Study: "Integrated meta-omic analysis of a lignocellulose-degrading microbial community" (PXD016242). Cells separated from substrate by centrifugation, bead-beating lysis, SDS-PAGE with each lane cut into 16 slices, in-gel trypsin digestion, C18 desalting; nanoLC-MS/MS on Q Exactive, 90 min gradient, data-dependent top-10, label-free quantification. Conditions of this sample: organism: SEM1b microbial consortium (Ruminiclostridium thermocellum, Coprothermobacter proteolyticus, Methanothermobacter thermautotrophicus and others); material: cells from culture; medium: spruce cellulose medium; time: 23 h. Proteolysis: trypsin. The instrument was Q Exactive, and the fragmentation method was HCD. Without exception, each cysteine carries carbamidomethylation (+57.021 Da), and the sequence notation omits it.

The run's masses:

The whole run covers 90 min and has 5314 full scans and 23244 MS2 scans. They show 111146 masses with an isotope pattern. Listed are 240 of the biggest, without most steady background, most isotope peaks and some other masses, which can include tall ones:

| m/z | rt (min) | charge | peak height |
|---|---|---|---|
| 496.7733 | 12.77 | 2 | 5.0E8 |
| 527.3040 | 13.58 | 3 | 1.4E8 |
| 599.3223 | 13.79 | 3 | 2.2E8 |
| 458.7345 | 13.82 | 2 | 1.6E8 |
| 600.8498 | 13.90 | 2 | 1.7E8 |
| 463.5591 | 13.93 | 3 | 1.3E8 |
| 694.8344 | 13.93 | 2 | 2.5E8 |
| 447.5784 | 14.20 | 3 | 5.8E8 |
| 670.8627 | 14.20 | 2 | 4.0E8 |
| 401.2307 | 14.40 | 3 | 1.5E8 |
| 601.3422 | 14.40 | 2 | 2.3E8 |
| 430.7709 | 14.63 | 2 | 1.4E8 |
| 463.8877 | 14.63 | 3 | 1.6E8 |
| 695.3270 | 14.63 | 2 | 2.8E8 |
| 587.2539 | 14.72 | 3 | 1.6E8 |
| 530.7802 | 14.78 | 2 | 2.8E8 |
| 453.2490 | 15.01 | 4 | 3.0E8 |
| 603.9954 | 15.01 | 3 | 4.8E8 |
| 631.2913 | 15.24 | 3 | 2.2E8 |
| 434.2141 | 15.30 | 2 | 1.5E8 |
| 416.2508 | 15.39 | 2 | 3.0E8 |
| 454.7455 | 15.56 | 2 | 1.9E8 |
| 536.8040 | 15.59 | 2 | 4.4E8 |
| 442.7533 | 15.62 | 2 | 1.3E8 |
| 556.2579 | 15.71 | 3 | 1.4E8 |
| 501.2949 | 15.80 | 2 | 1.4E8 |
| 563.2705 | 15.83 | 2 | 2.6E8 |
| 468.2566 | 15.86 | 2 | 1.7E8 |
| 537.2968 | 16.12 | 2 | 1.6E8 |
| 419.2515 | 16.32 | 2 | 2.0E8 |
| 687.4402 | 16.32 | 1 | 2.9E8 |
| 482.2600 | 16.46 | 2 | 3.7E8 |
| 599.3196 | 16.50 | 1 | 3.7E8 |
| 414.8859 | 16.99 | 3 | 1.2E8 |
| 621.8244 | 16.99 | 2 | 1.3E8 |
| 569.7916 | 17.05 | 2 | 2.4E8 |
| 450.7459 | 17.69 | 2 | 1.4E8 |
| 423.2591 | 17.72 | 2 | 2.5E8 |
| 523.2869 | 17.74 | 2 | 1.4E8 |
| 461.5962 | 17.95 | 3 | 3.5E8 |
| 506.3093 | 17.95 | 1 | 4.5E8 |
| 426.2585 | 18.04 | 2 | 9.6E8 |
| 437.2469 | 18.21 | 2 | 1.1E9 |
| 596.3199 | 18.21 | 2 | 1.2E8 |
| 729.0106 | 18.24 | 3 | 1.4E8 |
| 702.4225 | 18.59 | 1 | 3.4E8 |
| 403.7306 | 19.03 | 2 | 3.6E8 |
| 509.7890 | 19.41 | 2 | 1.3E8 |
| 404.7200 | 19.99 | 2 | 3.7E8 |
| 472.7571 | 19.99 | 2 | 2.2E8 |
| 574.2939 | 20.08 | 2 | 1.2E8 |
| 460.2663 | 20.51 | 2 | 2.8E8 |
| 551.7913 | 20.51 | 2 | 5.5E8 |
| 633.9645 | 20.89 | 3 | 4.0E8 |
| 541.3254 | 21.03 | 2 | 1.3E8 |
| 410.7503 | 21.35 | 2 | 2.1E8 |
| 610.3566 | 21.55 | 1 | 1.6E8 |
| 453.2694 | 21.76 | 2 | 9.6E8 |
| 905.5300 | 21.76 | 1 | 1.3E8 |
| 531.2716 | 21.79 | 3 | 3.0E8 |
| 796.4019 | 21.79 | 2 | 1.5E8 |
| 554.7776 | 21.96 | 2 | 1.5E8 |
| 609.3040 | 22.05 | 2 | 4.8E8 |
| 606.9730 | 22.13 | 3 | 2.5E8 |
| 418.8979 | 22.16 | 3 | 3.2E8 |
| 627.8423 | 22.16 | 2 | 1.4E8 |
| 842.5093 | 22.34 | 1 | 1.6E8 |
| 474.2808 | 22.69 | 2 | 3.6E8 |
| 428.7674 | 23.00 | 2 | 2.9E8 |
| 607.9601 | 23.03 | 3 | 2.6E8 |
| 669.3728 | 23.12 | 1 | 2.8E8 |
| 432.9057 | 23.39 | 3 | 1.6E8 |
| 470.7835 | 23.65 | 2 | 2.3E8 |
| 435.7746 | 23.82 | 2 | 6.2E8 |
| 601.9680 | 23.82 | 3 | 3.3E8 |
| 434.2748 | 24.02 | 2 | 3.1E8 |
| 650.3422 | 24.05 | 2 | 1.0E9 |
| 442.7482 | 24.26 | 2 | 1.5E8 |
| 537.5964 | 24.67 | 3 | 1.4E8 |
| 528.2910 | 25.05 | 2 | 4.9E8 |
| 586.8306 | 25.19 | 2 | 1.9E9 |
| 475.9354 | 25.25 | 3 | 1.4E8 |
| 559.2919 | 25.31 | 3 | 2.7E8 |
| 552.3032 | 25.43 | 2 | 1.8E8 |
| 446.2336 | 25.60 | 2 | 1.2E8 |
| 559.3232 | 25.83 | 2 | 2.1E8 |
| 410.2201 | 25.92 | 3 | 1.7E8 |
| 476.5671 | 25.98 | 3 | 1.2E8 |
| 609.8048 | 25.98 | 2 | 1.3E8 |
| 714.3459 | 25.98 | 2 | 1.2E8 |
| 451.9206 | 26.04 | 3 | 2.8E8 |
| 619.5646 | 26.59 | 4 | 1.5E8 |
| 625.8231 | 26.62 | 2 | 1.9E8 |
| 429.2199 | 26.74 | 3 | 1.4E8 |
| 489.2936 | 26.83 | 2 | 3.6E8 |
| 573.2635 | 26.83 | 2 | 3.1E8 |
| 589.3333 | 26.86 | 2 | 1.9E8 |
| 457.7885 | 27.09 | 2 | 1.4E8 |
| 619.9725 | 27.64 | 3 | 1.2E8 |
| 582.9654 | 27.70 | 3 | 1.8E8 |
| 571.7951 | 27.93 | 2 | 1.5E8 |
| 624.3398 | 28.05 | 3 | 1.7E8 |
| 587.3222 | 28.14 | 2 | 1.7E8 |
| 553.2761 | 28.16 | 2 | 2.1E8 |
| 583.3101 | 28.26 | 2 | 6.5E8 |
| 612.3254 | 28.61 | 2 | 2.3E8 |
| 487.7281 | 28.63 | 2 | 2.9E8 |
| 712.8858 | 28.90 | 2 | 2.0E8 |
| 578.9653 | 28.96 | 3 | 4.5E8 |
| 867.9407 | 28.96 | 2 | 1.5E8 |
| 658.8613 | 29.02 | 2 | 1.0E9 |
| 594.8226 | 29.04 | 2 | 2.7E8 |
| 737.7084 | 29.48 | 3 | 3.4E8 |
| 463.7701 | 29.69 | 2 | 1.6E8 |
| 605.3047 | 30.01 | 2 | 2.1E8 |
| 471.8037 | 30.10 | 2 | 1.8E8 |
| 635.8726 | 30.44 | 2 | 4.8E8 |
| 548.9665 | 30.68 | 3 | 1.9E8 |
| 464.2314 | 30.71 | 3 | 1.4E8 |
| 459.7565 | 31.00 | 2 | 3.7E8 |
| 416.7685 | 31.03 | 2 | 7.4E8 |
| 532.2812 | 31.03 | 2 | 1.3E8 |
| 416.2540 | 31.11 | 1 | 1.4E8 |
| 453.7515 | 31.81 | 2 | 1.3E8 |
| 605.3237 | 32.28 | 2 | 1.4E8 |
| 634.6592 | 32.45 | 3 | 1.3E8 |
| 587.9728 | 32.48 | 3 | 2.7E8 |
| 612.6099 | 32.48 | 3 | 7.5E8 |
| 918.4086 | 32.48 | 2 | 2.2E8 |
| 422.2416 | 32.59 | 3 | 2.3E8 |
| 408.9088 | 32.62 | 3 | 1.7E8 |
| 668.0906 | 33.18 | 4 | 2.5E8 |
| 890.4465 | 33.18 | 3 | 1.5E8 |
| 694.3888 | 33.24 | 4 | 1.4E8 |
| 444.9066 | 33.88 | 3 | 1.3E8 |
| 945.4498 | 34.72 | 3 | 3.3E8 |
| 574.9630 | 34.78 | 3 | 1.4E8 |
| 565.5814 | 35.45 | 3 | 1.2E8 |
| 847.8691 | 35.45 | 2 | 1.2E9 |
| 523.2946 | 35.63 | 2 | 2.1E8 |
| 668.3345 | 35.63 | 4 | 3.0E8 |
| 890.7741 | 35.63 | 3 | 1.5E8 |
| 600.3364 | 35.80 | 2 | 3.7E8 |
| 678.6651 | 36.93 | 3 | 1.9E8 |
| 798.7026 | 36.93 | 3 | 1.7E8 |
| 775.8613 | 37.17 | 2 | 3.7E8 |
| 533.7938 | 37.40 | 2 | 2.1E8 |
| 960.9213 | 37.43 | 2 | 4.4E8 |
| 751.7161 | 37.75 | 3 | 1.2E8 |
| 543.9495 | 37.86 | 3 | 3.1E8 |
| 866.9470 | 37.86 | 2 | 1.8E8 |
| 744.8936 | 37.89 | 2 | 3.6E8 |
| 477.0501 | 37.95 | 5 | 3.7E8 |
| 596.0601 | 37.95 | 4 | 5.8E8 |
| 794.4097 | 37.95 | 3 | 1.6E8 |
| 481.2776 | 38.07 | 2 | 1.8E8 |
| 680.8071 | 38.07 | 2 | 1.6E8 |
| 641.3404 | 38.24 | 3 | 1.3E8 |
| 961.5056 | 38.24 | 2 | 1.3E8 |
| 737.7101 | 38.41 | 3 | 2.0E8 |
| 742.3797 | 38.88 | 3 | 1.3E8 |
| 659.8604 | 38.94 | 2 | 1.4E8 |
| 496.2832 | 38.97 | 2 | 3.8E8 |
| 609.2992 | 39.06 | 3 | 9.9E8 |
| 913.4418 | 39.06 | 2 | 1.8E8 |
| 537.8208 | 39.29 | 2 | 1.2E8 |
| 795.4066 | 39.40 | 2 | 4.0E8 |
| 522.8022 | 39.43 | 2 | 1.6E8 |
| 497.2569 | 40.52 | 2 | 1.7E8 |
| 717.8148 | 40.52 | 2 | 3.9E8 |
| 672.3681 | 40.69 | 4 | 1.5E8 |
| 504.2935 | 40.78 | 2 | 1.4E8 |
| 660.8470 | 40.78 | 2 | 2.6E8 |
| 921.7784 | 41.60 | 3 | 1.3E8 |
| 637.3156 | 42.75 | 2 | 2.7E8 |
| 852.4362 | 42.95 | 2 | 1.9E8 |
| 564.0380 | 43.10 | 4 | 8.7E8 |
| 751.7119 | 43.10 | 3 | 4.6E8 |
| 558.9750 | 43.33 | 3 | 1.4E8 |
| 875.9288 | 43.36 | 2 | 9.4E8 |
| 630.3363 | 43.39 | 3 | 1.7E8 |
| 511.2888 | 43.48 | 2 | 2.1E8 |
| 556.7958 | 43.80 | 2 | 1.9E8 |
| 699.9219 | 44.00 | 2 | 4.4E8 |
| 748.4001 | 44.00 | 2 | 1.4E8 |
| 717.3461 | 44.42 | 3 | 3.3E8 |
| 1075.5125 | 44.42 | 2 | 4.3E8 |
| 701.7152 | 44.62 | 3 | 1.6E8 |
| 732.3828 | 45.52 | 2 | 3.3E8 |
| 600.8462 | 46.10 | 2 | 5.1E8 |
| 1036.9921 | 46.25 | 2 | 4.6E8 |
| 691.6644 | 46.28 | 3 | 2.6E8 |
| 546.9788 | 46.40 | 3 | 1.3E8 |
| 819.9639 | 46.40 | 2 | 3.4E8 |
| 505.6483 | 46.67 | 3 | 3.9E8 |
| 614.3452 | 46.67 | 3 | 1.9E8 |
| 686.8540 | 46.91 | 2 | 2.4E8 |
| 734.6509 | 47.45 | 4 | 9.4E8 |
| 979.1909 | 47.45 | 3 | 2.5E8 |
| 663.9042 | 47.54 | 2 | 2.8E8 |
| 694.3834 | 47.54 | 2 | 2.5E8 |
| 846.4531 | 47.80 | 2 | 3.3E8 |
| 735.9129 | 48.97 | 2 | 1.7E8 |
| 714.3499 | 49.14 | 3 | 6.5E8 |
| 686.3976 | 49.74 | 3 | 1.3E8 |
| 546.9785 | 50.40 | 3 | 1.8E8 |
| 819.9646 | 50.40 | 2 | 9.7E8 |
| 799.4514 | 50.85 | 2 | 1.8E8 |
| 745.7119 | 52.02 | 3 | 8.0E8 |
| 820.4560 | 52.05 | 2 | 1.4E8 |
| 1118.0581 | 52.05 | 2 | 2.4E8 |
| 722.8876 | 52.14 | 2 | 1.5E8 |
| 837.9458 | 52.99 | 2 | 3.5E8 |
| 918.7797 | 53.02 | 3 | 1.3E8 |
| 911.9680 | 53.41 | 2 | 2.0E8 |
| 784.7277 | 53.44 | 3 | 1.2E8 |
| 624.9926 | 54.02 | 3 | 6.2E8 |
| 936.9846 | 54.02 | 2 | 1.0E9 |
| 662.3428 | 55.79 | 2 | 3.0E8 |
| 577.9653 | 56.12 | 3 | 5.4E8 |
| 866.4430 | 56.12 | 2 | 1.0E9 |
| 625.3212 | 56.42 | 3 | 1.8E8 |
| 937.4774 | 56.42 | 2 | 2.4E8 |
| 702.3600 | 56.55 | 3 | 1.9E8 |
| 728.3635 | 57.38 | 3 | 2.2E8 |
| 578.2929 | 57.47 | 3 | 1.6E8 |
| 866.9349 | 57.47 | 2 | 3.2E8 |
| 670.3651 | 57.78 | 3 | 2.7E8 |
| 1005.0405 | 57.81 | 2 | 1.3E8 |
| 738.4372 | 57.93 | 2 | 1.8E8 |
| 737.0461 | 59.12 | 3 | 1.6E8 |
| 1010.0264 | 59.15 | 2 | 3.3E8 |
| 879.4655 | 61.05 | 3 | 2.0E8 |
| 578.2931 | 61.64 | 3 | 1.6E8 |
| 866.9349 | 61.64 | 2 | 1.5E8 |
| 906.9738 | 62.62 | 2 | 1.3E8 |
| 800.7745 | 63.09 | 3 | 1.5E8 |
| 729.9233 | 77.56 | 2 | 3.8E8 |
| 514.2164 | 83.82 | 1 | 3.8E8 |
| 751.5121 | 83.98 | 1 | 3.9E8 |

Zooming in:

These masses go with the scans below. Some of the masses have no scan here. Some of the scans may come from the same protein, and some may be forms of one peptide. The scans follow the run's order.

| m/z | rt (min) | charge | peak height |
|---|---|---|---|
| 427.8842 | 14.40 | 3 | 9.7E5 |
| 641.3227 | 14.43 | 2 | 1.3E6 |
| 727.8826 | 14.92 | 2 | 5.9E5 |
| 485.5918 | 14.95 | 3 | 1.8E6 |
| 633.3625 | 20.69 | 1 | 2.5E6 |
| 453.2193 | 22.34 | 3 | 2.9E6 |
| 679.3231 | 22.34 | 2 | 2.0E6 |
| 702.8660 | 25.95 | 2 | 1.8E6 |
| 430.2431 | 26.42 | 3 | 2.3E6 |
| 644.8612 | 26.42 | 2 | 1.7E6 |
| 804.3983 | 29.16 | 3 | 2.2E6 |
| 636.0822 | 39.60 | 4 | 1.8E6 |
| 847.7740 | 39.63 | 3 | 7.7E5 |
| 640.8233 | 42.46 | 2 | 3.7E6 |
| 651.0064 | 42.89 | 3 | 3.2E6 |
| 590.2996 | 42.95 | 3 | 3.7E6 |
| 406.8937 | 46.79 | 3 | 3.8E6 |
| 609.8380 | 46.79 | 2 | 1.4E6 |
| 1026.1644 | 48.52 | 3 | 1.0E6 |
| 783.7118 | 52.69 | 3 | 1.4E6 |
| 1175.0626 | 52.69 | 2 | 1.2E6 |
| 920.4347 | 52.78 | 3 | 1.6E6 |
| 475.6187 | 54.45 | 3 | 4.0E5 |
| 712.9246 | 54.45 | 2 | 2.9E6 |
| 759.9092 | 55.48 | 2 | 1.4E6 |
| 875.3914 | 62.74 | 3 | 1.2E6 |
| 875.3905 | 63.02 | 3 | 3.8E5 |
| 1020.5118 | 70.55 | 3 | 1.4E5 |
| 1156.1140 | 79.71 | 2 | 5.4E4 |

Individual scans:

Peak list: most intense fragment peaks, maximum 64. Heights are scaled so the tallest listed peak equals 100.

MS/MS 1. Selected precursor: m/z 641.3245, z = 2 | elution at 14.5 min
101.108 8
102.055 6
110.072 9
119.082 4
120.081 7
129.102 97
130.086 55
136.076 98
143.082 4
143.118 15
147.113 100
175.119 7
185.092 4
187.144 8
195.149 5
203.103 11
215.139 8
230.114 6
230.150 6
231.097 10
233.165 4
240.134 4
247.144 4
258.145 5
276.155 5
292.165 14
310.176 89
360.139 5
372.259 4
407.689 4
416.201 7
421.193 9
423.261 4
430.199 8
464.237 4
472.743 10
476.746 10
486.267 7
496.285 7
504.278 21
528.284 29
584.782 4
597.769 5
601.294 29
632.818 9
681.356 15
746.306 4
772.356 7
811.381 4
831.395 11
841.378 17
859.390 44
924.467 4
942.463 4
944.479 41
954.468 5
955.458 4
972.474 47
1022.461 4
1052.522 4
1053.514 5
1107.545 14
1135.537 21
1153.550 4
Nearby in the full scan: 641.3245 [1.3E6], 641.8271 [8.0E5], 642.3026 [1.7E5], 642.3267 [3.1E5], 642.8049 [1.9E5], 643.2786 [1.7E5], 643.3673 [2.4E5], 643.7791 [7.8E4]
Ranking:
- ITDRN(deam)GNSIYK | 99%
From: Uncharacterized protein (Cthe_1101, A3DEF4, Acetivibrio thermocellus)
Identified fragments:
101.108 imm(K)
129.102 y1-H2O
130.086 y1-NH3
136.076 imm(Y)
147.113 y1
187.144 a2
215.139 b2
292.165 y2-H2O
310.176 y2
421.193 b8-H2O^2
423.261 y3
430.199 b8^2
476.746 y8^2
486.267 b4
584.782 y10^2
601.294 b5
632.818 prec-NH3^2
681.356 y6
772.356 b7
831.395 a8
841.378 b8-H2O
859.390 b8
944.479 a9
954.468 b9-H2O
972.474 b9
1107.545 a10
1135.537 b10

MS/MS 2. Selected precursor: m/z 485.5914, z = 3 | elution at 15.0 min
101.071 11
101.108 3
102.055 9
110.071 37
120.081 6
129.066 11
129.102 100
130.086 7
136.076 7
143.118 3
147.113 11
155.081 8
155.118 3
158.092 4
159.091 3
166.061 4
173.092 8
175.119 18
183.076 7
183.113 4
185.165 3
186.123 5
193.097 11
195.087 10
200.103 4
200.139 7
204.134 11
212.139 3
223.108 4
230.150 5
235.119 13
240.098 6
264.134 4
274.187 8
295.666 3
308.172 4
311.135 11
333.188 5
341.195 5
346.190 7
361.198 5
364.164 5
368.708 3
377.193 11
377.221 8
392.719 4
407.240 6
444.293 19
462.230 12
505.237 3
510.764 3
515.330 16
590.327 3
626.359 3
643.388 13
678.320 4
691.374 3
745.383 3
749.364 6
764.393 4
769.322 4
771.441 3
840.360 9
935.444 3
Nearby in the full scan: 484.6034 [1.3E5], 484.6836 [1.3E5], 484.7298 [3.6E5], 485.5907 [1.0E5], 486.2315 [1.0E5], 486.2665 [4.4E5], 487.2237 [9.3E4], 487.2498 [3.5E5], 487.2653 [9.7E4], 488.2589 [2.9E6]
Ranking:
- HGIVLEDTKEGTR | 99%
From: Cysteine--tRNA ligase (cysS, B5Y8V4, Coprothermobacter proteolyticus)
Identified fragments:
101.108 imm(K)
102.055 imm(E)
110.071 imm(H)
158.092 y1-NH3
175.119 y1
195.087 b2
223.108 y4-NH3^2
295.666 y5^2
308.172 b3
333.188 y3
346.190 y6^2
407.240 b4
462.230 y4
590.327 y5
691.374 y6
764.393 b7
935.444 y8

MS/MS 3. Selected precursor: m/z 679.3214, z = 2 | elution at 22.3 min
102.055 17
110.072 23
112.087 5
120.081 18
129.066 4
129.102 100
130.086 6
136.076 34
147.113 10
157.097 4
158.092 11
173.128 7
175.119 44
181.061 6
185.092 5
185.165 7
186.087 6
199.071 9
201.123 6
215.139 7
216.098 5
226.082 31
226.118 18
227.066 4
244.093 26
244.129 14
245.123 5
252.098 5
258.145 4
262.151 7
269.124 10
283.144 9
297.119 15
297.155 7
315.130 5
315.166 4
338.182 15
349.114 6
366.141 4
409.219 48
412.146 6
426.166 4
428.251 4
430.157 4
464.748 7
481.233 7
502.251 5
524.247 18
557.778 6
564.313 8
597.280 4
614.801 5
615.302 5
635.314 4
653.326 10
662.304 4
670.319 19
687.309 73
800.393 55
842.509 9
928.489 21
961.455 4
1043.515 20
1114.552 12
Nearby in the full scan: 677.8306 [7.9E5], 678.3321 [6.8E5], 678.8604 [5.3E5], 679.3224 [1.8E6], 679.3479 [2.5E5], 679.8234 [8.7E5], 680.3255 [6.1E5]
Ranking:
- ENADKIYDFSR | 99%
From: Uncharacterized protein (Cthe_1101, A3DEF4, Acetivibrio thermocellus)
Identified fragments:
102.055 a1
112.087 imm(R-NH3)
120.081 imm(F)
136.076 imm(Y)
158.092 y1-NH3
175.119 y1
186.087 int(NA)
216.098 a2
226.082 b2-H2O
227.066 b2-NH3
244.093 b2
244.129 int(DK)
245.123 y2-NH3
262.151 y2
297.119 b3-H2O
315.130 b3
315.166 int(ADK)
409.219 y3
412.146 b4-H2O
426.166 int(YDF)
428.251 int(ADKI)
430.157 b4
464.748 y7^2
524.247 y4
557.778 y9^2
614.801 y10^2
615.302 y10^2 isotope
653.326 b6-H2O
670.319 prec-H2O^2
687.309 y5
800.393 y6
928.489 y7
1043.515 y8
1114.552 y9

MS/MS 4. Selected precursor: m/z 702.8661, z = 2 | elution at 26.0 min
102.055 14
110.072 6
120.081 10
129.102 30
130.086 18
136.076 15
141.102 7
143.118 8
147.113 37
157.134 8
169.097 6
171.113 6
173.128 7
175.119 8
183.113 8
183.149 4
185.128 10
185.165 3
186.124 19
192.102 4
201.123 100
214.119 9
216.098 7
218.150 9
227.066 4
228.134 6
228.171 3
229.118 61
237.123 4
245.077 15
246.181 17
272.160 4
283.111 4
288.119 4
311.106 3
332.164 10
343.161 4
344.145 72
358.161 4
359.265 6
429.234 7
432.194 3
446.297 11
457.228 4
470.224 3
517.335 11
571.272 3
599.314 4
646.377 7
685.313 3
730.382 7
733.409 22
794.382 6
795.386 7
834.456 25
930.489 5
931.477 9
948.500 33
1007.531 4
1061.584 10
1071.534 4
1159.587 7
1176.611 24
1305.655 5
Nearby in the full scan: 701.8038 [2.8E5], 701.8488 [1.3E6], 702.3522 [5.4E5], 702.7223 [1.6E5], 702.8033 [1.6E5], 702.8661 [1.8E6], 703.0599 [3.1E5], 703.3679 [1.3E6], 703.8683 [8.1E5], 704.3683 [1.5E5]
Ranking:
- VEDLNTSEASIVK | 99%
From: Cysteine--tRNA ligase (cysS, B5Y8V4, Coprothermobacter proteolyticus)
Identified fragments:
102.055 imm(E)
129.102 y1-H2O
130.086 y1-NH3
147.113 y1
201.123 a2
216.098 int(NT)
227.066 int(ED-H2O)
228.134 int(LN)
228.171 y2-H2O
229.118 b2
245.077 int(ED)
246.181 y2
272.160 int(ASI)
288.119 int(SEA)
343.161 int(DLN)
344.145 b3
358.161 int(EDL)
359.265 y3
429.234 a4
446.297 y4
457.228 b4
517.335 y5
571.272 b5
646.377 y6
733.409 y7
834.456 y8
930.489 y9-H2O
931.477 y9-NH3
948.500 y9
1061.584 y10
1159.587 y11-NH3
1176.611 y11
1305.655 y12

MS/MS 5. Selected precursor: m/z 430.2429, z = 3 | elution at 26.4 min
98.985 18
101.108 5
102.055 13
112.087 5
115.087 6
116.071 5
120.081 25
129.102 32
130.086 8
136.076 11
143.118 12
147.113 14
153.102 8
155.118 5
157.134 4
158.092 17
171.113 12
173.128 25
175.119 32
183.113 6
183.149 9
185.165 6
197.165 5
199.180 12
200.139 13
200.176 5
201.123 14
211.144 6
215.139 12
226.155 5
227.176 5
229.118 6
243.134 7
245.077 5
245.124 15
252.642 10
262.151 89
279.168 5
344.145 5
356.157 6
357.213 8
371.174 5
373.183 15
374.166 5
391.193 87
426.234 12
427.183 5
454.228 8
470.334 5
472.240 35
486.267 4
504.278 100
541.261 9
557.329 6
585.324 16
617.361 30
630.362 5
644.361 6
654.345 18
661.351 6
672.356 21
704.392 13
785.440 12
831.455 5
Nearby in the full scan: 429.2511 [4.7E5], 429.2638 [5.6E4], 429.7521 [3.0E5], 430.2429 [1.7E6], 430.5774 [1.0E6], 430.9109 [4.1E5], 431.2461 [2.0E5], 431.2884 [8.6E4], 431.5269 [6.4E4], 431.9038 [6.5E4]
Ranking:
- KVEDISLLESR | 99%
From: Cysteine--tRNA ligase (cysS, B5Y8V4, Coprothermobacter proteolyticus)
Identified fragments:
101.108 a1
102.055 imm(E)
112.087 imm(R-NH3)
158.092 y1-NH3
173.128 int(IS-CO)
175.119 y1
183.113 int(IS-H2O)
199.180 int(LL-CO)
200.176 a2
201.123 int(IS)
211.144 b2-NH3
215.139 int(LE-CO)
227.176 int(LL)
229.118 int(VE)
243.134 int(LE)
245.077 int(ED)
245.124 y2-NH3
252.642 y4^2
262.151 y2
344.145 int(VED)
357.213 b3
373.183 y3-H2O
374.166 y3-NH3
391.193 y3
454.228 b4-H2O
472.240 b4
486.267 y4-H2O
504.278 y4
557.329 a5
585.324 b5
617.361 y5
644.361 a6
654.345 b6-H2O
672.356 b6
704.392 y6
785.440 b7

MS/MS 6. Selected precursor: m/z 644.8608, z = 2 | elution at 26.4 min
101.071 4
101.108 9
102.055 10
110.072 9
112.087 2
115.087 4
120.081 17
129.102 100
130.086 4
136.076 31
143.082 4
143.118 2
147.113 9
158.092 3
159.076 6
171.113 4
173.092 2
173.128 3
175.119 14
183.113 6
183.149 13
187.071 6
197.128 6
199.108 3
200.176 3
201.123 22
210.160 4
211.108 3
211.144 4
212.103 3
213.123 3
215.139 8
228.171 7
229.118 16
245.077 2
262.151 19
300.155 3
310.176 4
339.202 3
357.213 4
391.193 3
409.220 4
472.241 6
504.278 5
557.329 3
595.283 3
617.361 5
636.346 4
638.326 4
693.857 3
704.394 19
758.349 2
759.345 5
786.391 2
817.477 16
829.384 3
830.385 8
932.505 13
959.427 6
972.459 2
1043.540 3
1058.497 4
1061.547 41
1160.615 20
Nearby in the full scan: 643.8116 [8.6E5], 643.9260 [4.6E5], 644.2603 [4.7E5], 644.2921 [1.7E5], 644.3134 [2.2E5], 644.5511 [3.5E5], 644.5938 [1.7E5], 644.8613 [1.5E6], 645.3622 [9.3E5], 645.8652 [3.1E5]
The same neutral mass as scan 5, in a different charge state and at about the same time. Recurring here: scan 5's b3, b4, y1, y2, y3, y4, y5 and y6.
Ranking:
- KVEDISLLESR | 99%
From: Cysteine--tRNA ligase (cysS, B5Y8V4, Coprothermobacter proteolyticus)
Identified fragments:
101.108 a1
102.055 imm(E)
112.087 imm(R-NH3)
158.092 y1-NH3
175.119 y1
200.176 a2
210.160 b2-H2O
211.144 b2-NH3
228.171 b2
262.151 y2
339.202 b3-H2O
357.213 b3
391.193 y3
472.241 b4
504.278 y4
617.361 y5
636.346 prec-NH3^2
704.394 y6
817.477 y7
932.505 y8
1043.540 y9-H2O
1061.547 y9
1160.615 y10

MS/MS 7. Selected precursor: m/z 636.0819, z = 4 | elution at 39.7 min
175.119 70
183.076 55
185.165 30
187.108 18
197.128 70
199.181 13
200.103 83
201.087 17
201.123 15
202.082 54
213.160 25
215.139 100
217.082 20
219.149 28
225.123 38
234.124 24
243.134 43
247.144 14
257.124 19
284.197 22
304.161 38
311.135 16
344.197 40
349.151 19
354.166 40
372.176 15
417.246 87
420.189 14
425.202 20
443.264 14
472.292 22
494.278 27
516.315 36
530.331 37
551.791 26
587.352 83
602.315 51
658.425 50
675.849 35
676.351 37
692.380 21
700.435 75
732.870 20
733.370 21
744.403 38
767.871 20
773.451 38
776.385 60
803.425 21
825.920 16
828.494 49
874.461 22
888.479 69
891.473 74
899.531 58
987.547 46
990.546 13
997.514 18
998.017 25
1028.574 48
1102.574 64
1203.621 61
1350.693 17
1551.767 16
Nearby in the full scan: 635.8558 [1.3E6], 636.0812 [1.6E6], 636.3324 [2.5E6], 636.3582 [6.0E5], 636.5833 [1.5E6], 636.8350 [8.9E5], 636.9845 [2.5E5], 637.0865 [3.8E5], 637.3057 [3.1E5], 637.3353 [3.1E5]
Ranking:
- AQGYKPVFVSNFTDVDDKIIER | 99%
From: Cysteine--tRNA ligase (cysS, B5Y8V4, Coprothermobacter proteolyticus)
Identified fragments:
175.119 y1
183.076 b2-NH3
187.108 int(VS)
197.128 int(PV)
200.103 b2
202.082 int(SN)
217.082 int(TD)
219.149 int(VF-CO)
247.144 int(VF)
257.124 b3
304.161 y2
344.197 int(PVF)
349.151 int(QGY)
417.246 y3
420.189 b4
443.264 int(PVFV)
472.292 int(KPVF)
494.278 y8^2
530.331 y4
551.791 y9^2
602.315 y10^2
658.425 y5
675.849 y11^2
676.351 y11^2 isotope
732.870 y12^2
733.370 y12^2 isotope
744.403 b7
767.871 y13-NH3^2
773.451 y6
776.385 y13^2
825.920 y14^2
888.479 y7
891.473 b8
987.547 y8
990.546 b9
997.514 y17^2
998.017 y17^2 isotope
1102.574 y9
1203.621 y10
1350.693 y11
1551.767 y13
Apparently also in the isolation window: ELEAQLAVLER (2+), giving b2 243.134, b3 372.176, y4 516.315, y5 587.352, y6 700.435, y7 828.494, y8 899.531, y9 1028.574

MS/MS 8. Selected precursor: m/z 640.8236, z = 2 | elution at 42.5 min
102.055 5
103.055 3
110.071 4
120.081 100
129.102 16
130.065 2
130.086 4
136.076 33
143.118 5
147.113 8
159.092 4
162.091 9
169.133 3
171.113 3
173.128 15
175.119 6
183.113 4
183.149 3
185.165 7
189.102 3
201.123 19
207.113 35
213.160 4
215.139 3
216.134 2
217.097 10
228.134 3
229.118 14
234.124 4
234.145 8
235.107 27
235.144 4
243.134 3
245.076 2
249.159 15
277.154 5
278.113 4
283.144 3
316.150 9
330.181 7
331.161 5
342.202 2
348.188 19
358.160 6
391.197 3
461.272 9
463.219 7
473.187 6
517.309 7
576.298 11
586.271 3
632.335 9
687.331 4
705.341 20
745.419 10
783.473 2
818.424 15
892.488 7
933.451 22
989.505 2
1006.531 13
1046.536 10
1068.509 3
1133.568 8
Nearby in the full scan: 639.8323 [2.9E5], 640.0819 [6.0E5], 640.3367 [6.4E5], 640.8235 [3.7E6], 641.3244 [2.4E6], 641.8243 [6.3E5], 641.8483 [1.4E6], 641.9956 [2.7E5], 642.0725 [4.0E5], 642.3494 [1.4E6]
Ranking:
- FSLDIEDINSK | 99%
From: Uncharacterized protein (Cthe_1101, A3DEF4, Acetivibrio thermocellus)
Identified fragments:
102.055 imm(E)
120.081 imm(F)
129.102 y1-H2O
130.086 y1-NH3
147.113 y1
173.128 int(SL-CO)
183.113 int(SL-H2O)
201.123 int(SL)
207.113 a2
215.139 int(IE-CO)
216.134 y2-H2O
217.097 b2-H2O
228.134 int(IN)
229.118 int(LD)
234.145 y2
235.107 b2
243.134 int(IE)
245.076 int(ED)
316.150 int(SLD)
330.181 b3-H2O
331.161 y3-NH3
342.202 int(LDI)
348.188 b3
358.160 int(DIE)
461.272 y4
463.219 b4
473.187 int(DIED)
576.298 b5
687.331 b6-H2O
705.341 b6
818.424 y7
933.451 b8
1046.536 y9
1133.568 y10

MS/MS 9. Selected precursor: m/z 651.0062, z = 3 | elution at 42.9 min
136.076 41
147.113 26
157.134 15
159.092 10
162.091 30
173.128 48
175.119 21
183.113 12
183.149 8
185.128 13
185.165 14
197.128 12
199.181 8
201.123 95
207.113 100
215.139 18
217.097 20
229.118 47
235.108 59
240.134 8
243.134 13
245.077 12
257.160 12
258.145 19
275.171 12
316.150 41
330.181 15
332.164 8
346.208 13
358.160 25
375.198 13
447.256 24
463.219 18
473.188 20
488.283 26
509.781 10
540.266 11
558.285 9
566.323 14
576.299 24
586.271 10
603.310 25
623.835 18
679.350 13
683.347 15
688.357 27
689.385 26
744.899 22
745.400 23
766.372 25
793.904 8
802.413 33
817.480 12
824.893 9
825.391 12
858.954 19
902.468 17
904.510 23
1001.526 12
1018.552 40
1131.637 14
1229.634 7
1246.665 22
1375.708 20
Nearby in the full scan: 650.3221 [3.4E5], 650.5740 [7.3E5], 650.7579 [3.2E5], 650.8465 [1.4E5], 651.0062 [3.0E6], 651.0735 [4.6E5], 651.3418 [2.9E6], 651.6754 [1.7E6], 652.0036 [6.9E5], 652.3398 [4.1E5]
Against scan 8, the neutral mass is about 670.36 Da heavier. Recurring here: scan 8's b2, b4, b5 and y1. Moved by the same mass: scan 8's b6 to 1375.708 (b12 here), y2 to 904.510 (y8 here), y4 to 1131.637 (y10 here).
Ranking:
- FSLDIEDINSKIETAQK | 99%
From: Uncharacterized protein (Cthe_1101, A3DEF4, Acetivibrio thermocellus)
Identified fragments:
147.113 y1
173.128 int(SL-CO)
183.113 int(SL-H2O)
201.123 int(SL)
207.113 a2
215.139 int(IE-CO)
217.097 b2-H2O
229.118 int(LD)
235.108 b2
243.134 int(IE)
245.077 int(ED)
257.160 y2-H2O
258.145 y2-NH3
275.171 y2
316.150 int(SLD)
330.181 b3-H2O
346.208 y3
358.160 int(DIE)
447.256 y4
463.219 b4
473.188 int(DIED)
509.781 y9^2
566.323 y10^2
576.299 b5
623.835 y11^2
679.350 b12-H2O^2
688.357 b12^2
689.385 y6
744.899 y13^2
745.400 y13^2 isotope
793.904 y14-NH3^2
802.413 y14^2
817.480 y7
858.954 y15^2
902.468 y16^2
904.510 y8
1001.526 y9-NH3
1018.552 y9
1131.637 y10
1229.634 y11-NH3
1246.665 y11
1375.708 b12

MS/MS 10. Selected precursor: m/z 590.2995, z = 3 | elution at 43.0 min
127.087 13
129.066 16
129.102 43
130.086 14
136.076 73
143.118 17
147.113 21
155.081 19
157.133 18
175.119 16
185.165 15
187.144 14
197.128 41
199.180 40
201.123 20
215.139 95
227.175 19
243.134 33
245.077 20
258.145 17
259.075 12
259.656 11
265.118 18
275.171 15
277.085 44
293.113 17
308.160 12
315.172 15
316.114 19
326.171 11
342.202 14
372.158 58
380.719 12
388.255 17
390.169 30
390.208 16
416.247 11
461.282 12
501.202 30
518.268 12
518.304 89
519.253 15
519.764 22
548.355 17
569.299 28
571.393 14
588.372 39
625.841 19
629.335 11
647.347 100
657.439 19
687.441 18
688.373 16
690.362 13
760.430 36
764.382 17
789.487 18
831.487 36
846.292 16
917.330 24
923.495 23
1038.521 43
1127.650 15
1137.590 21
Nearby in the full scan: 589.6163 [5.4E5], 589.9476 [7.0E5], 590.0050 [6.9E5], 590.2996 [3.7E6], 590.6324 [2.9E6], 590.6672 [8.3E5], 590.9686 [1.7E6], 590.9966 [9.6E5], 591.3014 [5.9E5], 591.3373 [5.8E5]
Ranking:
- EIM(ox)ELVDYLEGGTRK | 99%
From: Uncharacterized protein (Cthe_1101, A3DEF4, Acetivibrio thermocellus)
Identified fragments:
129.102 y1-H2O
130.086 y1-NH3
136.076 imm(Y)
147.113 y1
215.139 a2
243.134 b2
259.075 int(M(ox)E-H2O)
259.656 y5^2
277.085 int(M(ox)E)
315.172 y6-H2O^2
326.171 b3-CH4SO
342.202 int(ELV)
372.158 b3-H2O
380.719 y7^2
390.169 b3
461.282 y4
501.202 b4-H2O
518.304 y5
519.764 y9^2
569.299 y10^2
625.841 y11^2
629.335 y6-H2O
647.347 y6
690.362 y12^2
760.430 y7
923.495 y8
1038.521 y9
1137.590 y10

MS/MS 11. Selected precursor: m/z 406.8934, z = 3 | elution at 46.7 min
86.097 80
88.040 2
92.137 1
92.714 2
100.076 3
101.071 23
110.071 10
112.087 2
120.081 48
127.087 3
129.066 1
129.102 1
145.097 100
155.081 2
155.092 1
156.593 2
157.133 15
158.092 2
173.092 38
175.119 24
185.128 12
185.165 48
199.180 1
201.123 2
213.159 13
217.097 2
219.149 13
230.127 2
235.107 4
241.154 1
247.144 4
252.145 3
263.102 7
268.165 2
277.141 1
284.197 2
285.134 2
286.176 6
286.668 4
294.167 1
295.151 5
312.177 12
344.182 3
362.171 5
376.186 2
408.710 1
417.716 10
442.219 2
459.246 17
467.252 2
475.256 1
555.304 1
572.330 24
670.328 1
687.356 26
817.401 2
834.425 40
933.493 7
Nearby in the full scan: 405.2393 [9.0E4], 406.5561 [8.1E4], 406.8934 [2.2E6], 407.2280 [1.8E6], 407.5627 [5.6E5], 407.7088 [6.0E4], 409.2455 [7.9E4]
Ranking:
- TALVFDLFHR | 99%
From: Cysteine--tRNA ligase (cysS, B5Y8V4, Coprothermobacter proteolyticus)
Identified fragments:
86.097 imm(L/I)
88.040 imm(D)
110.071 imm(H)
112.087 imm(R-NH3)
120.081 imm(F)
145.097 a2
155.081 b2-H2O
156.593 y2^2
157.133 int(AL-CO)
158.092 y1-NH3
173.092 b2
175.119 y1
185.128 int(AL)
185.165 int(LV-CO)
213.159 int(LV)
219.149 int(VF-CO)
230.127 y3^2
235.107 int(FD-CO)
247.144 int(VF)
263.102 int(FD)
268.165 b3-H2O
284.197 int(ALV)
285.134 int(FH)
286.176 b3
286.668 y4^2
294.167 y2-H2O
295.151 y2-NH3
312.177 y2
344.182 y5^2
362.171 int(VFD)
376.186 int(FDL)
408.710 y6-H2O^2
417.716 y6^2
442.219 y3-NH3
459.246 y3
467.252 y7^2
475.256 int(LVFD)
555.304 y4-NH3
572.330 y4
670.328 y5-NH3
687.356 y5
817.401 y6-NH3
834.425 y6
933.493 y7

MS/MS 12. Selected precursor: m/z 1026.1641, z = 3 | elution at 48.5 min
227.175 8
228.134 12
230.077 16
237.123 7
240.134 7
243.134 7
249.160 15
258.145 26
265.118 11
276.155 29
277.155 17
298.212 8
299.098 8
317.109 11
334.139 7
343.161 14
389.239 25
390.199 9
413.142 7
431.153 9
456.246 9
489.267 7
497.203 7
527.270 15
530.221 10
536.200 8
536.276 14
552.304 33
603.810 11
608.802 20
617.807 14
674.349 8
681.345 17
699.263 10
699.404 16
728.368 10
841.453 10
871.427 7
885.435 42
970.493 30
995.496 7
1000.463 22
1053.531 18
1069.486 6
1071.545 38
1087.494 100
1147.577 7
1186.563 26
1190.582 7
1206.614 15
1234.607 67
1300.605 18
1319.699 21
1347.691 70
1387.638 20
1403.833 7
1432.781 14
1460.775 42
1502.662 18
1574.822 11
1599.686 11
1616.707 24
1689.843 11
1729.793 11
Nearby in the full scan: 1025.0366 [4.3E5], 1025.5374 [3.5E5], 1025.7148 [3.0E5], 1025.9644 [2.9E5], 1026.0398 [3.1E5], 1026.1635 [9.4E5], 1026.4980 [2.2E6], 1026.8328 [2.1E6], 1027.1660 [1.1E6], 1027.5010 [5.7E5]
Ranking:
- TVQNERLETYLLNDSNVSDGFEYIEK | 99%
From: Uncharacterized protein (Cthe_1101, A3DEF4, Acetivibrio thermocellus)
Identified fragments:
227.175 int(LL)
228.134 int(VQ)
230.077 int(ND)
237.123 int(TY-CO)
243.134 int(LE)
249.160 int(YL-CO)
258.145 y2-H2O
265.118 int(TY)
276.155 y2
277.155 int(YL)
299.098 int(NDS-H2O)
317.109 int(NDS)
334.139 int(GFE)
343.161 int(LND)
389.239 y3
431.153 int(NDSN)
456.246 int(LLND)
497.203 int(GFEY)
527.270 b9-H2O^2
536.276 b9^2
552.304 y4
608.802 b10-H2O^2
617.807 b10^2
674.349 b11^2
681.345 y5
728.368 b6
841.453 b7
885.435 y7
970.493 b8
995.496 b17^2
1000.463 y8
1053.531 b9-H2O
1069.486 y9-H2O
1071.545 b9
1087.494 y9
1186.563 y10
1206.614 a10
1234.607 b10
1300.605 y11
1319.699 a11
1347.691 b11
1387.638 y12
1432.781 a12
1460.775 b12
1502.662 y13
1574.822 b13
1599.686 y14-NH3
1616.707 y14
1689.843 b14
1729.793 y15
Apparently also in the isolation window: IAIYLDDQM(ox)ISAPIVNEK (2+), giving b3 298.212, y3 390.199, y4 489.267, y6 699.404

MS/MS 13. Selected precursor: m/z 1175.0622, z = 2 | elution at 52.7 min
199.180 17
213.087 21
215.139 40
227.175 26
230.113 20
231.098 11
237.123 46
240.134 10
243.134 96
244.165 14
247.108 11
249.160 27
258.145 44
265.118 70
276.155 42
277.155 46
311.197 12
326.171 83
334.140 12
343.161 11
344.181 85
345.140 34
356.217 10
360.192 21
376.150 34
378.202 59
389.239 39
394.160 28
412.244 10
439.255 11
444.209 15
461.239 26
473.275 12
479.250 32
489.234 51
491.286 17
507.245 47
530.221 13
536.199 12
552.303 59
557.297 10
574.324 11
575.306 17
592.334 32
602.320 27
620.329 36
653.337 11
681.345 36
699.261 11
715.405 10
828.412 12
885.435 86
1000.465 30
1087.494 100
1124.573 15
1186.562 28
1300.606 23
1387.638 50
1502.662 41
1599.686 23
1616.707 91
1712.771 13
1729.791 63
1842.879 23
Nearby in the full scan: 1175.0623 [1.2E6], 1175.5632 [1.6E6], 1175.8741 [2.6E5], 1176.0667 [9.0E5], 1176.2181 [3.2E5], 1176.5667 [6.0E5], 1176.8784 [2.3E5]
Relative to scan 12, this peptide measures about 727.36 Da lighter. The peaks in common include that scan's y8, y9, y10, y11, y12, y13, y14 and y15. Shifted by that mass: scan 12's b8 to 243.134 (b2 here), b9 to 344.181 (b3 here), b10 to 507.245 (b4 here), b11 to 620.329 (b5 here).
Ranking:
- LETYLLNDSNVSDGFEYIEK | 99%
From: Uncharacterized protein (Cthe_1101, A3DEF4, Acetivibrio thermocellus)
Identified fragments:
199.180 int(LL-CO)
213.087 int(ET-H2O)
215.139 a2
227.175 int(LL)
231.098 int(ET)
237.123 int(TY-CO)
243.134 b2
247.108 int(TY-H2O)
249.160 int(YL-CO)
258.145 y2-H2O
265.118 int(TY)
276.155 y2
277.155 int(YL)
326.171 b3-H2O
334.140 int(GFE)
343.161 int(LND)
344.181 b3
360.192 int(TYL-H2O)
376.150 int(ETY-H2O)
378.202 int(TYL)
389.239 y3
394.160 int(ETY)
479.250 a4
489.234 b4-H2O
491.286 int(TYLL)
507.245 b4
552.303 y4
592.334 a5
602.320 b5-H2O
620.329 b5
681.345 y5
715.405 b6-H2O
828.412 y6
885.435 y7
1000.465 y8
1087.494 y9
1186.562 y10
1300.606 y11
1387.638 y12
1502.662 y13
1599.686 y14-NH3
1616.707 y14
1712.771 y15-NH3
1729.791 y15
1842.879 y16

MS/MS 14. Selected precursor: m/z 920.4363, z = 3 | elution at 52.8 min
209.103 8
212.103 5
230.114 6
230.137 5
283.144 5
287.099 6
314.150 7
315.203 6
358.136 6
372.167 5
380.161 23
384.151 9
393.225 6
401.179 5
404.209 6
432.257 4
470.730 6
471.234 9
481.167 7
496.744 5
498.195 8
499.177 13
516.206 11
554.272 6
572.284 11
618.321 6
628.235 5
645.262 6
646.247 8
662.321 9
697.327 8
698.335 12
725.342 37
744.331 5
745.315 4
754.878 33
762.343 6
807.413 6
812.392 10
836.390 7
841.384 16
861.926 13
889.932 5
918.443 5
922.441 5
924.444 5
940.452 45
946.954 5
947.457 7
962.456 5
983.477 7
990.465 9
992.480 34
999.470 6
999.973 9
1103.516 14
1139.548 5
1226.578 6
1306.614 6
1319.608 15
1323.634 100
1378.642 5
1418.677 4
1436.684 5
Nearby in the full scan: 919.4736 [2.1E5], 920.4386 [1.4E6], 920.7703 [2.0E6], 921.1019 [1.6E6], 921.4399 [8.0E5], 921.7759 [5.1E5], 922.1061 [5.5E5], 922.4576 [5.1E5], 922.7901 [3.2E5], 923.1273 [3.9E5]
Ranking:
- HAYVTPDGVYFSVPSFPNYGELSGR | 90%
From: Cysteine--tRNA ligase (cysS, B5Y8V4, Coprothermobacter proteolyticus)
Identified fragments:
209.103 b2
212.103 int(PN)
372.167 b3
432.257 y4
470.730 b9^2
471.234 b4
496.744 y9^2
554.272 b5-H2O
572.284 b5
618.321 y6
662.321 y12^2
841.384 b8
922.441 b9-H2O
940.452 b9
992.480 y9
1103.516 b10
1139.548 y10
1226.578 y11
1306.614 y12-NH3
1319.608 b12-H2O
1323.634 y12
1418.677 b13-H2O
1436.684 b13

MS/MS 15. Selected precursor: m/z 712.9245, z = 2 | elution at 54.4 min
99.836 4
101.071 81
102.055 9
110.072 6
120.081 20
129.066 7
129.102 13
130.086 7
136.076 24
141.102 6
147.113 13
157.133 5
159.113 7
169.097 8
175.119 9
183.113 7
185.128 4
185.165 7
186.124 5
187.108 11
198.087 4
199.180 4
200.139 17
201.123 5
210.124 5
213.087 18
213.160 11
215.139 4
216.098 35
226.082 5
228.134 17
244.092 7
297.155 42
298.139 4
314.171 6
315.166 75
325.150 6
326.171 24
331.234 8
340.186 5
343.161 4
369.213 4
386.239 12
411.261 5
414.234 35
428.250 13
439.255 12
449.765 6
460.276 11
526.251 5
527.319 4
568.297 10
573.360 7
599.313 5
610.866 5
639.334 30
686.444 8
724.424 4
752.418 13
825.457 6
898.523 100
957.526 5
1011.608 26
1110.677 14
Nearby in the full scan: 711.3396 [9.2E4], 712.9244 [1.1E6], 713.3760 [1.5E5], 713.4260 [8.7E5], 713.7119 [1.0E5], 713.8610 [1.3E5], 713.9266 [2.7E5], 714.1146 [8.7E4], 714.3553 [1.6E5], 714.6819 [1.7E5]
Ranking:
- VSQVIPDIIEAIK | 99%
From: Cysteine--tRNA ligase (cysS, B5Y8V4, Coprothermobacter proteolyticus)
Identified fragments:
101.071 imm(Q)
102.055 imm(E)
129.102 y1-H2O
130.086 y1-NH3
147.113 y1
157.133 int(AI-CO)
159.113 a2
169.097 b2-H2O
185.128 int(AI)
185.165 int(VI-CO)
187.108 b2
198.087 int(SQ-H2O)
200.139 int(QV-CO)
213.087 int(PD)
213.160 int(VI)
216.098 int(SQ)
228.134 int(QV)
297.155 b3-H2O
298.139 b3-NH3
314.171 int(IEA)
315.166 b3
326.171 int(IPD)
331.234 y3
386.239 a4
414.234 b4
428.250 int(SQVI)
439.255 int(IPDI)
449.765 y8^2
460.276 y4
527.319 b5
568.297 int(PDIIE)
573.360 y5
610.866 y11-H2O^2
639.334 int(PDIIEA)
686.444 y6
898.523 y8
1011.608 y9
1110.677 y10

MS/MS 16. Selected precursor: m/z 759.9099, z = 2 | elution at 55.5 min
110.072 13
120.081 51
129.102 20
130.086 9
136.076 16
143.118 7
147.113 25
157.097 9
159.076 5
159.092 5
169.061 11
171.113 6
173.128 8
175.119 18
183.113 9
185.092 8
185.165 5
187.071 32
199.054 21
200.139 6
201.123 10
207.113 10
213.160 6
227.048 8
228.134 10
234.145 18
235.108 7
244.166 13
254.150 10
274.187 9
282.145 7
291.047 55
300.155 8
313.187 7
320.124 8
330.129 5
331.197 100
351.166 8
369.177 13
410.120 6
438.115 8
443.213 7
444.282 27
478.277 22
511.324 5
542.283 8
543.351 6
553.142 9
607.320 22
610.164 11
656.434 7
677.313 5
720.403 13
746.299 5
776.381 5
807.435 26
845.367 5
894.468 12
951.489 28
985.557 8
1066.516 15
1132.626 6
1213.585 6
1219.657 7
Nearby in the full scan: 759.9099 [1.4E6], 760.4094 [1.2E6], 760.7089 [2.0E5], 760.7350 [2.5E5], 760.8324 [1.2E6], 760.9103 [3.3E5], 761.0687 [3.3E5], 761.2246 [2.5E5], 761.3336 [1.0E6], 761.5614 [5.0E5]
Ranking:
- EGLSFDDVLVIPSK | 99%
From: Inosine-5'-monophosphate dehydrogenase (guaB, F4LRW9, Tepidanaerobacter acetatoxydans)
Identified fragments:
120.081 imm(F)
129.102 y1-H2O
130.086 y1-NH3
143.118 int(GL-CO)
147.113 y1
157.097 int(PS-CO)
159.076 a2
169.061 b2-H2O
171.113 int(GL)
173.128 int(LS-CO)
183.113 int(LS-H2O)
185.092 int(PS)
185.165 int(VL-CO)
187.071 b2
201.123 int(LS)
207.113 int(SF-CO)
213.160 int(VL)
234.145 y2
235.108 int(SF)
282.145 b3-H2O
300.155 b3
313.187 y3-H2O
330.129 int(DDV)
331.197 y3
369.177 b4-H2O
443.213 int(DDVL)
444.282 y4
543.351 y5
656.434 y6
746.299 b7-H2O
845.367 b8-H2O
985.557 y9
1132.626 y10
1219.657 y11

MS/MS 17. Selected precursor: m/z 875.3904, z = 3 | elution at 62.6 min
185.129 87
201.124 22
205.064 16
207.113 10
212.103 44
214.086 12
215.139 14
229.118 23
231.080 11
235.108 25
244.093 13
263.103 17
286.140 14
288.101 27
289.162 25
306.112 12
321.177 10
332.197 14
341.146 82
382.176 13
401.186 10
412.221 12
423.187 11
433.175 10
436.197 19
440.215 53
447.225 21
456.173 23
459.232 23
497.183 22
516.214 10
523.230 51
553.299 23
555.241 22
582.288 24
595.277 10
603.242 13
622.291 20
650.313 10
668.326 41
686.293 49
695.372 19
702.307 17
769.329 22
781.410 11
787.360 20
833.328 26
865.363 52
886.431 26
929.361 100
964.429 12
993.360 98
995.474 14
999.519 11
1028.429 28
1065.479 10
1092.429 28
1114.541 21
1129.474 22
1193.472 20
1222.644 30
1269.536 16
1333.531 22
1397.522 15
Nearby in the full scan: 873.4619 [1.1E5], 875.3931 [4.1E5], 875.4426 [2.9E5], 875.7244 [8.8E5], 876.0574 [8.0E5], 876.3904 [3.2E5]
Ranking:
- AIFDPNEVLDLGM(ox)TVCM(diox)YSMNR | 60%
- AIFDPNEVLDLGM(ox)TVCMYSM(diox)NR | 25%
The site of the modification is ambiguous.
From: Uncharacterized protein (Cthe_1101, A3DEF4, Acetivibrio thermocellus)
Identified fragments (top candidate):
185.129 b2
286.140 int(DLG)
288.101 int(GM(ox)T-H2O)
289.162 y2
306.112 int(GM(ox)T)
332.197 b3
341.146 int(PNE)
433.175 int(DLGM(ox))
440.215 int(PNEV)
447.225 b4
456.173 int(DPNE)
497.183 y7^2
553.299 int(PNEVL)
668.326 int(PNEVLD)
787.360 b7
833.328 y6
886.431 b8
993.360 y7
999.519 b9
1092.429 y8
1114.541 b10
1193.472 y9
1333.531 y11-CH4SO
1397.522 y11

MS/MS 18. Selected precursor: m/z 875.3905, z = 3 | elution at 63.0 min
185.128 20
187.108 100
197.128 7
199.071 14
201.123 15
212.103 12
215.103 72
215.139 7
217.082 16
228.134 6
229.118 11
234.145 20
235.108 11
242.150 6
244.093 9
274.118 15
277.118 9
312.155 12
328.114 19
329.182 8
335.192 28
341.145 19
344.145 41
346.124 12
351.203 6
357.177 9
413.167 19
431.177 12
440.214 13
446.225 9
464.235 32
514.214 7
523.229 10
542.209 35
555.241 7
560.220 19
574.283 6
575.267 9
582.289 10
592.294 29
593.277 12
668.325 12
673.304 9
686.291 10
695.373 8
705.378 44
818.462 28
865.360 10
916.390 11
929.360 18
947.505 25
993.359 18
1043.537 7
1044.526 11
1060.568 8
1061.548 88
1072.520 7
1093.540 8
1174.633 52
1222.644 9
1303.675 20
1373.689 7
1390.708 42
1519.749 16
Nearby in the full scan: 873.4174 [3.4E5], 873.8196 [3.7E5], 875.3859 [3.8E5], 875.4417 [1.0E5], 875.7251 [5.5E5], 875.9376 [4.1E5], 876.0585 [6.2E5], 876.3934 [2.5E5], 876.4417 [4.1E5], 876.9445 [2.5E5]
Ranking: unidentified

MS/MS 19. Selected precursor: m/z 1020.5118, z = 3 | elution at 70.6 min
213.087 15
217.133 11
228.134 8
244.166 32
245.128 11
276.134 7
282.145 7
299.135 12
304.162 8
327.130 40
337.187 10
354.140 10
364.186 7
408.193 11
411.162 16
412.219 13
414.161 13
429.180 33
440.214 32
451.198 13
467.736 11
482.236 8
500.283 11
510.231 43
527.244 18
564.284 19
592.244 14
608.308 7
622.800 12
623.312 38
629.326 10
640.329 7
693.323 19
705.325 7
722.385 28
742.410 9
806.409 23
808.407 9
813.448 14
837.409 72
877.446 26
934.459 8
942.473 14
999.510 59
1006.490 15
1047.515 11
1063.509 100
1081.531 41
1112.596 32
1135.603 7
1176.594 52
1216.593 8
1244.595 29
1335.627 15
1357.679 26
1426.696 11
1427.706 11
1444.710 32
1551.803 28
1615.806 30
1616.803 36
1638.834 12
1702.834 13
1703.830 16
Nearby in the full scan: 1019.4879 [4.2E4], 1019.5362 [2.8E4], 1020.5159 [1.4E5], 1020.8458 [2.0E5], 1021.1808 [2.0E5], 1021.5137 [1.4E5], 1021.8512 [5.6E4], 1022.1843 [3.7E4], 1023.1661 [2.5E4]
Ranking:
- SEHGVIVDPFYLSPENLIGDALELM(ox)ER | 99%
From: Inosine-5'-monophosphate dehydrogenase (guaB, F4LRW9, Tepidanaerobacter acetatoxydans)
Identified fragments:
213.087 int(DP)
217.133 int(PF-CO)
228.134 int(NL)
245.128 int(PF)
304.162 y2
354.140 b3
364.186 int(YLS)
408.193 int(PFY)
411.162 b4
451.198 y3
467.736 b9^2
482.236 a5
500.283 y4-CH4SO
510.231 b5
564.284 y4
608.308 int(PFYLS)
622.800 b11^2
623.312 b6
629.326 y11-H2O^2
693.323 y5
722.385 b7
742.410 y6-CH4SO
806.409 y6
808.407 y14^2
813.448 y7-CH4SO
837.409 b8
877.446 y7
934.459 b9
1081.531 b10
1216.593 a11
1244.595 b11
1357.679 b12
1426.696 b13-H2O
1427.706 b13-H2O isotope
1444.710 b13
1551.803 y14-CH4SO
1615.806 y14
1616.803 y14 isotope
1638.834 y15-CH4SO
1702.834 y15
1703.830 y15 isotope

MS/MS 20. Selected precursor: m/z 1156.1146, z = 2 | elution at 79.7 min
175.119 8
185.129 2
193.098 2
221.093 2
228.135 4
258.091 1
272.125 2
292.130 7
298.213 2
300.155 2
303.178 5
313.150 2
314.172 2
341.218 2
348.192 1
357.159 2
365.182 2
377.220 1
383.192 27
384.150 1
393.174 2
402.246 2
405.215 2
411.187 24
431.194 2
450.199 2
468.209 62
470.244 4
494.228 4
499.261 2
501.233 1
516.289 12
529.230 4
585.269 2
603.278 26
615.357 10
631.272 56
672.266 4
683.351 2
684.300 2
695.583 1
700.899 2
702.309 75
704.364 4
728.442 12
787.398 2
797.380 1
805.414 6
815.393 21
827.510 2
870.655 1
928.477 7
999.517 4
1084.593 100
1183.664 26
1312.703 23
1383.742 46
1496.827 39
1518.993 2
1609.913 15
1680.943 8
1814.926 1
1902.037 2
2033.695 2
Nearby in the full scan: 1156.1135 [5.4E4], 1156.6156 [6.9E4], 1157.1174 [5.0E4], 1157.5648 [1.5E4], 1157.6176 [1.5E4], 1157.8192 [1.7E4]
Ranking: unknown

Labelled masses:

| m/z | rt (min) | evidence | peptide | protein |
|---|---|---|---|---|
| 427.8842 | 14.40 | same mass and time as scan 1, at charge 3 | ITDRN(deam)GNSIYK | Uncharacterized protein (A3DEF4) |
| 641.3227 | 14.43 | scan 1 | ITDRN(deam)GNSIYK | Uncharacterized protein (A3DEF4) |
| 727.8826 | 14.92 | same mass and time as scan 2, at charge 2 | HGIVLEDTKEGTR | cysS |
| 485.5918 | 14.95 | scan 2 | HGIVLEDTKEGTR | cysS |
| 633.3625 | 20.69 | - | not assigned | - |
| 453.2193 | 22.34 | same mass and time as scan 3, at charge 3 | ENADKIYDFSR | Uncharacterized protein (A3DEF4) |
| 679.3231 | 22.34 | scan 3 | ENADKIYDFSR | Uncharacterized protein (A3DEF4) |
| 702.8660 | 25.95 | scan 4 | VEDLNTSEASIVK | cysS |
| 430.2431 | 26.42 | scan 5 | KVEDISLLESR | cysS |
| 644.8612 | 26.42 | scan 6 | KVEDISLLESR | cysS |
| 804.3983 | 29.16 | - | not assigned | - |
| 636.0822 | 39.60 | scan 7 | AQGYKPVFVSNFTDVDDKIIER | cysS |
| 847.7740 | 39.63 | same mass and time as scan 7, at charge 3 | AQGYKPVFVSNFTDVDDKIIER | cysS |
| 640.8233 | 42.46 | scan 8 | FSLDIEDINSK | Uncharacterized protein (A3DEF4) |
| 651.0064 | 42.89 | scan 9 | FSLDIEDINSKIETAQK | Uncharacterized protein (A3DEF4) |
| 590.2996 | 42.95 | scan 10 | EIM(ox)ELVDYLEGGTRK | Uncharacterized protein (A3DEF4) |
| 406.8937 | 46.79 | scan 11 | TALVFDLFHR | cysS |
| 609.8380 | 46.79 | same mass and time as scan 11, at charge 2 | TALVFDLFHR | cysS |
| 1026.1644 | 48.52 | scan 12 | TVQNERLETYLLNDSNVSDGFEYIEK | Uncharacterized protein (A3DEF4) |
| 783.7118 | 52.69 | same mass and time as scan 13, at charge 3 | LETYLLNDSNVSDGFEYIEK | Uncharacterized protein (A3DEF4) |
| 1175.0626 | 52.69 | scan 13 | LETYLLNDSNVSDGFEYIEK | Uncharacterized protein (A3DEF4) |
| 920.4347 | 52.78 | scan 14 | HAYVTPDGVYFSVPSFPNYGELSGR | cysS |
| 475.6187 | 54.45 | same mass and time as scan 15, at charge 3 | VSQVIPDIIEAIK | cysS |
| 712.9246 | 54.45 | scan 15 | VSQVIPDIIEAIK | cysS |
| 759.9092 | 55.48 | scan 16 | EGLSFDDVLVIPSK | guaB |
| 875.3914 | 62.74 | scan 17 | AIFDPNEVLDLGM(ox)TVCM(diox)YSMNR (site uncertain) | Uncharacterized protein (A3DEF4) |
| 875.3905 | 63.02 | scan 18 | not assigned | - |
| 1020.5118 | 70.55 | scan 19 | SEHGVIVDPFYLSPENLIGDALELM(ox)ER | guaB |
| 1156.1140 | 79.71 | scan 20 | not assigned | - |

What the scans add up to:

- Scans 1, 3, 8, 9, 10, 12, 13 and 17: 8 peptides of Uncharacterized protein (Cthe_1101, A3DEF4, Acetivibrio thermocellus). These scans cover residues 32-48, 71-96, 145-159, 203-235 and 410-420 of its 430 residues.
- Scans 2, 4, 5, 6, 7, 11, 14 and 15: 7 peptides of Cysteine--tRNA ligase (cysS, B5Y8V4, Coprothermobacter proteolyticus). These scans cover residues 42-51, 55-76, 113-125, 132-167, 377-389 and 444-456 of its 460 residues.
- Scans 16 and 19: 2 peptides of Inosine-5'-monophosphate dehydrogenase (guaB, F4LRW9, Tepidanaerobacter acetatoxydans). These scans cover residues 7-20 and 89-115 of its 482 residues.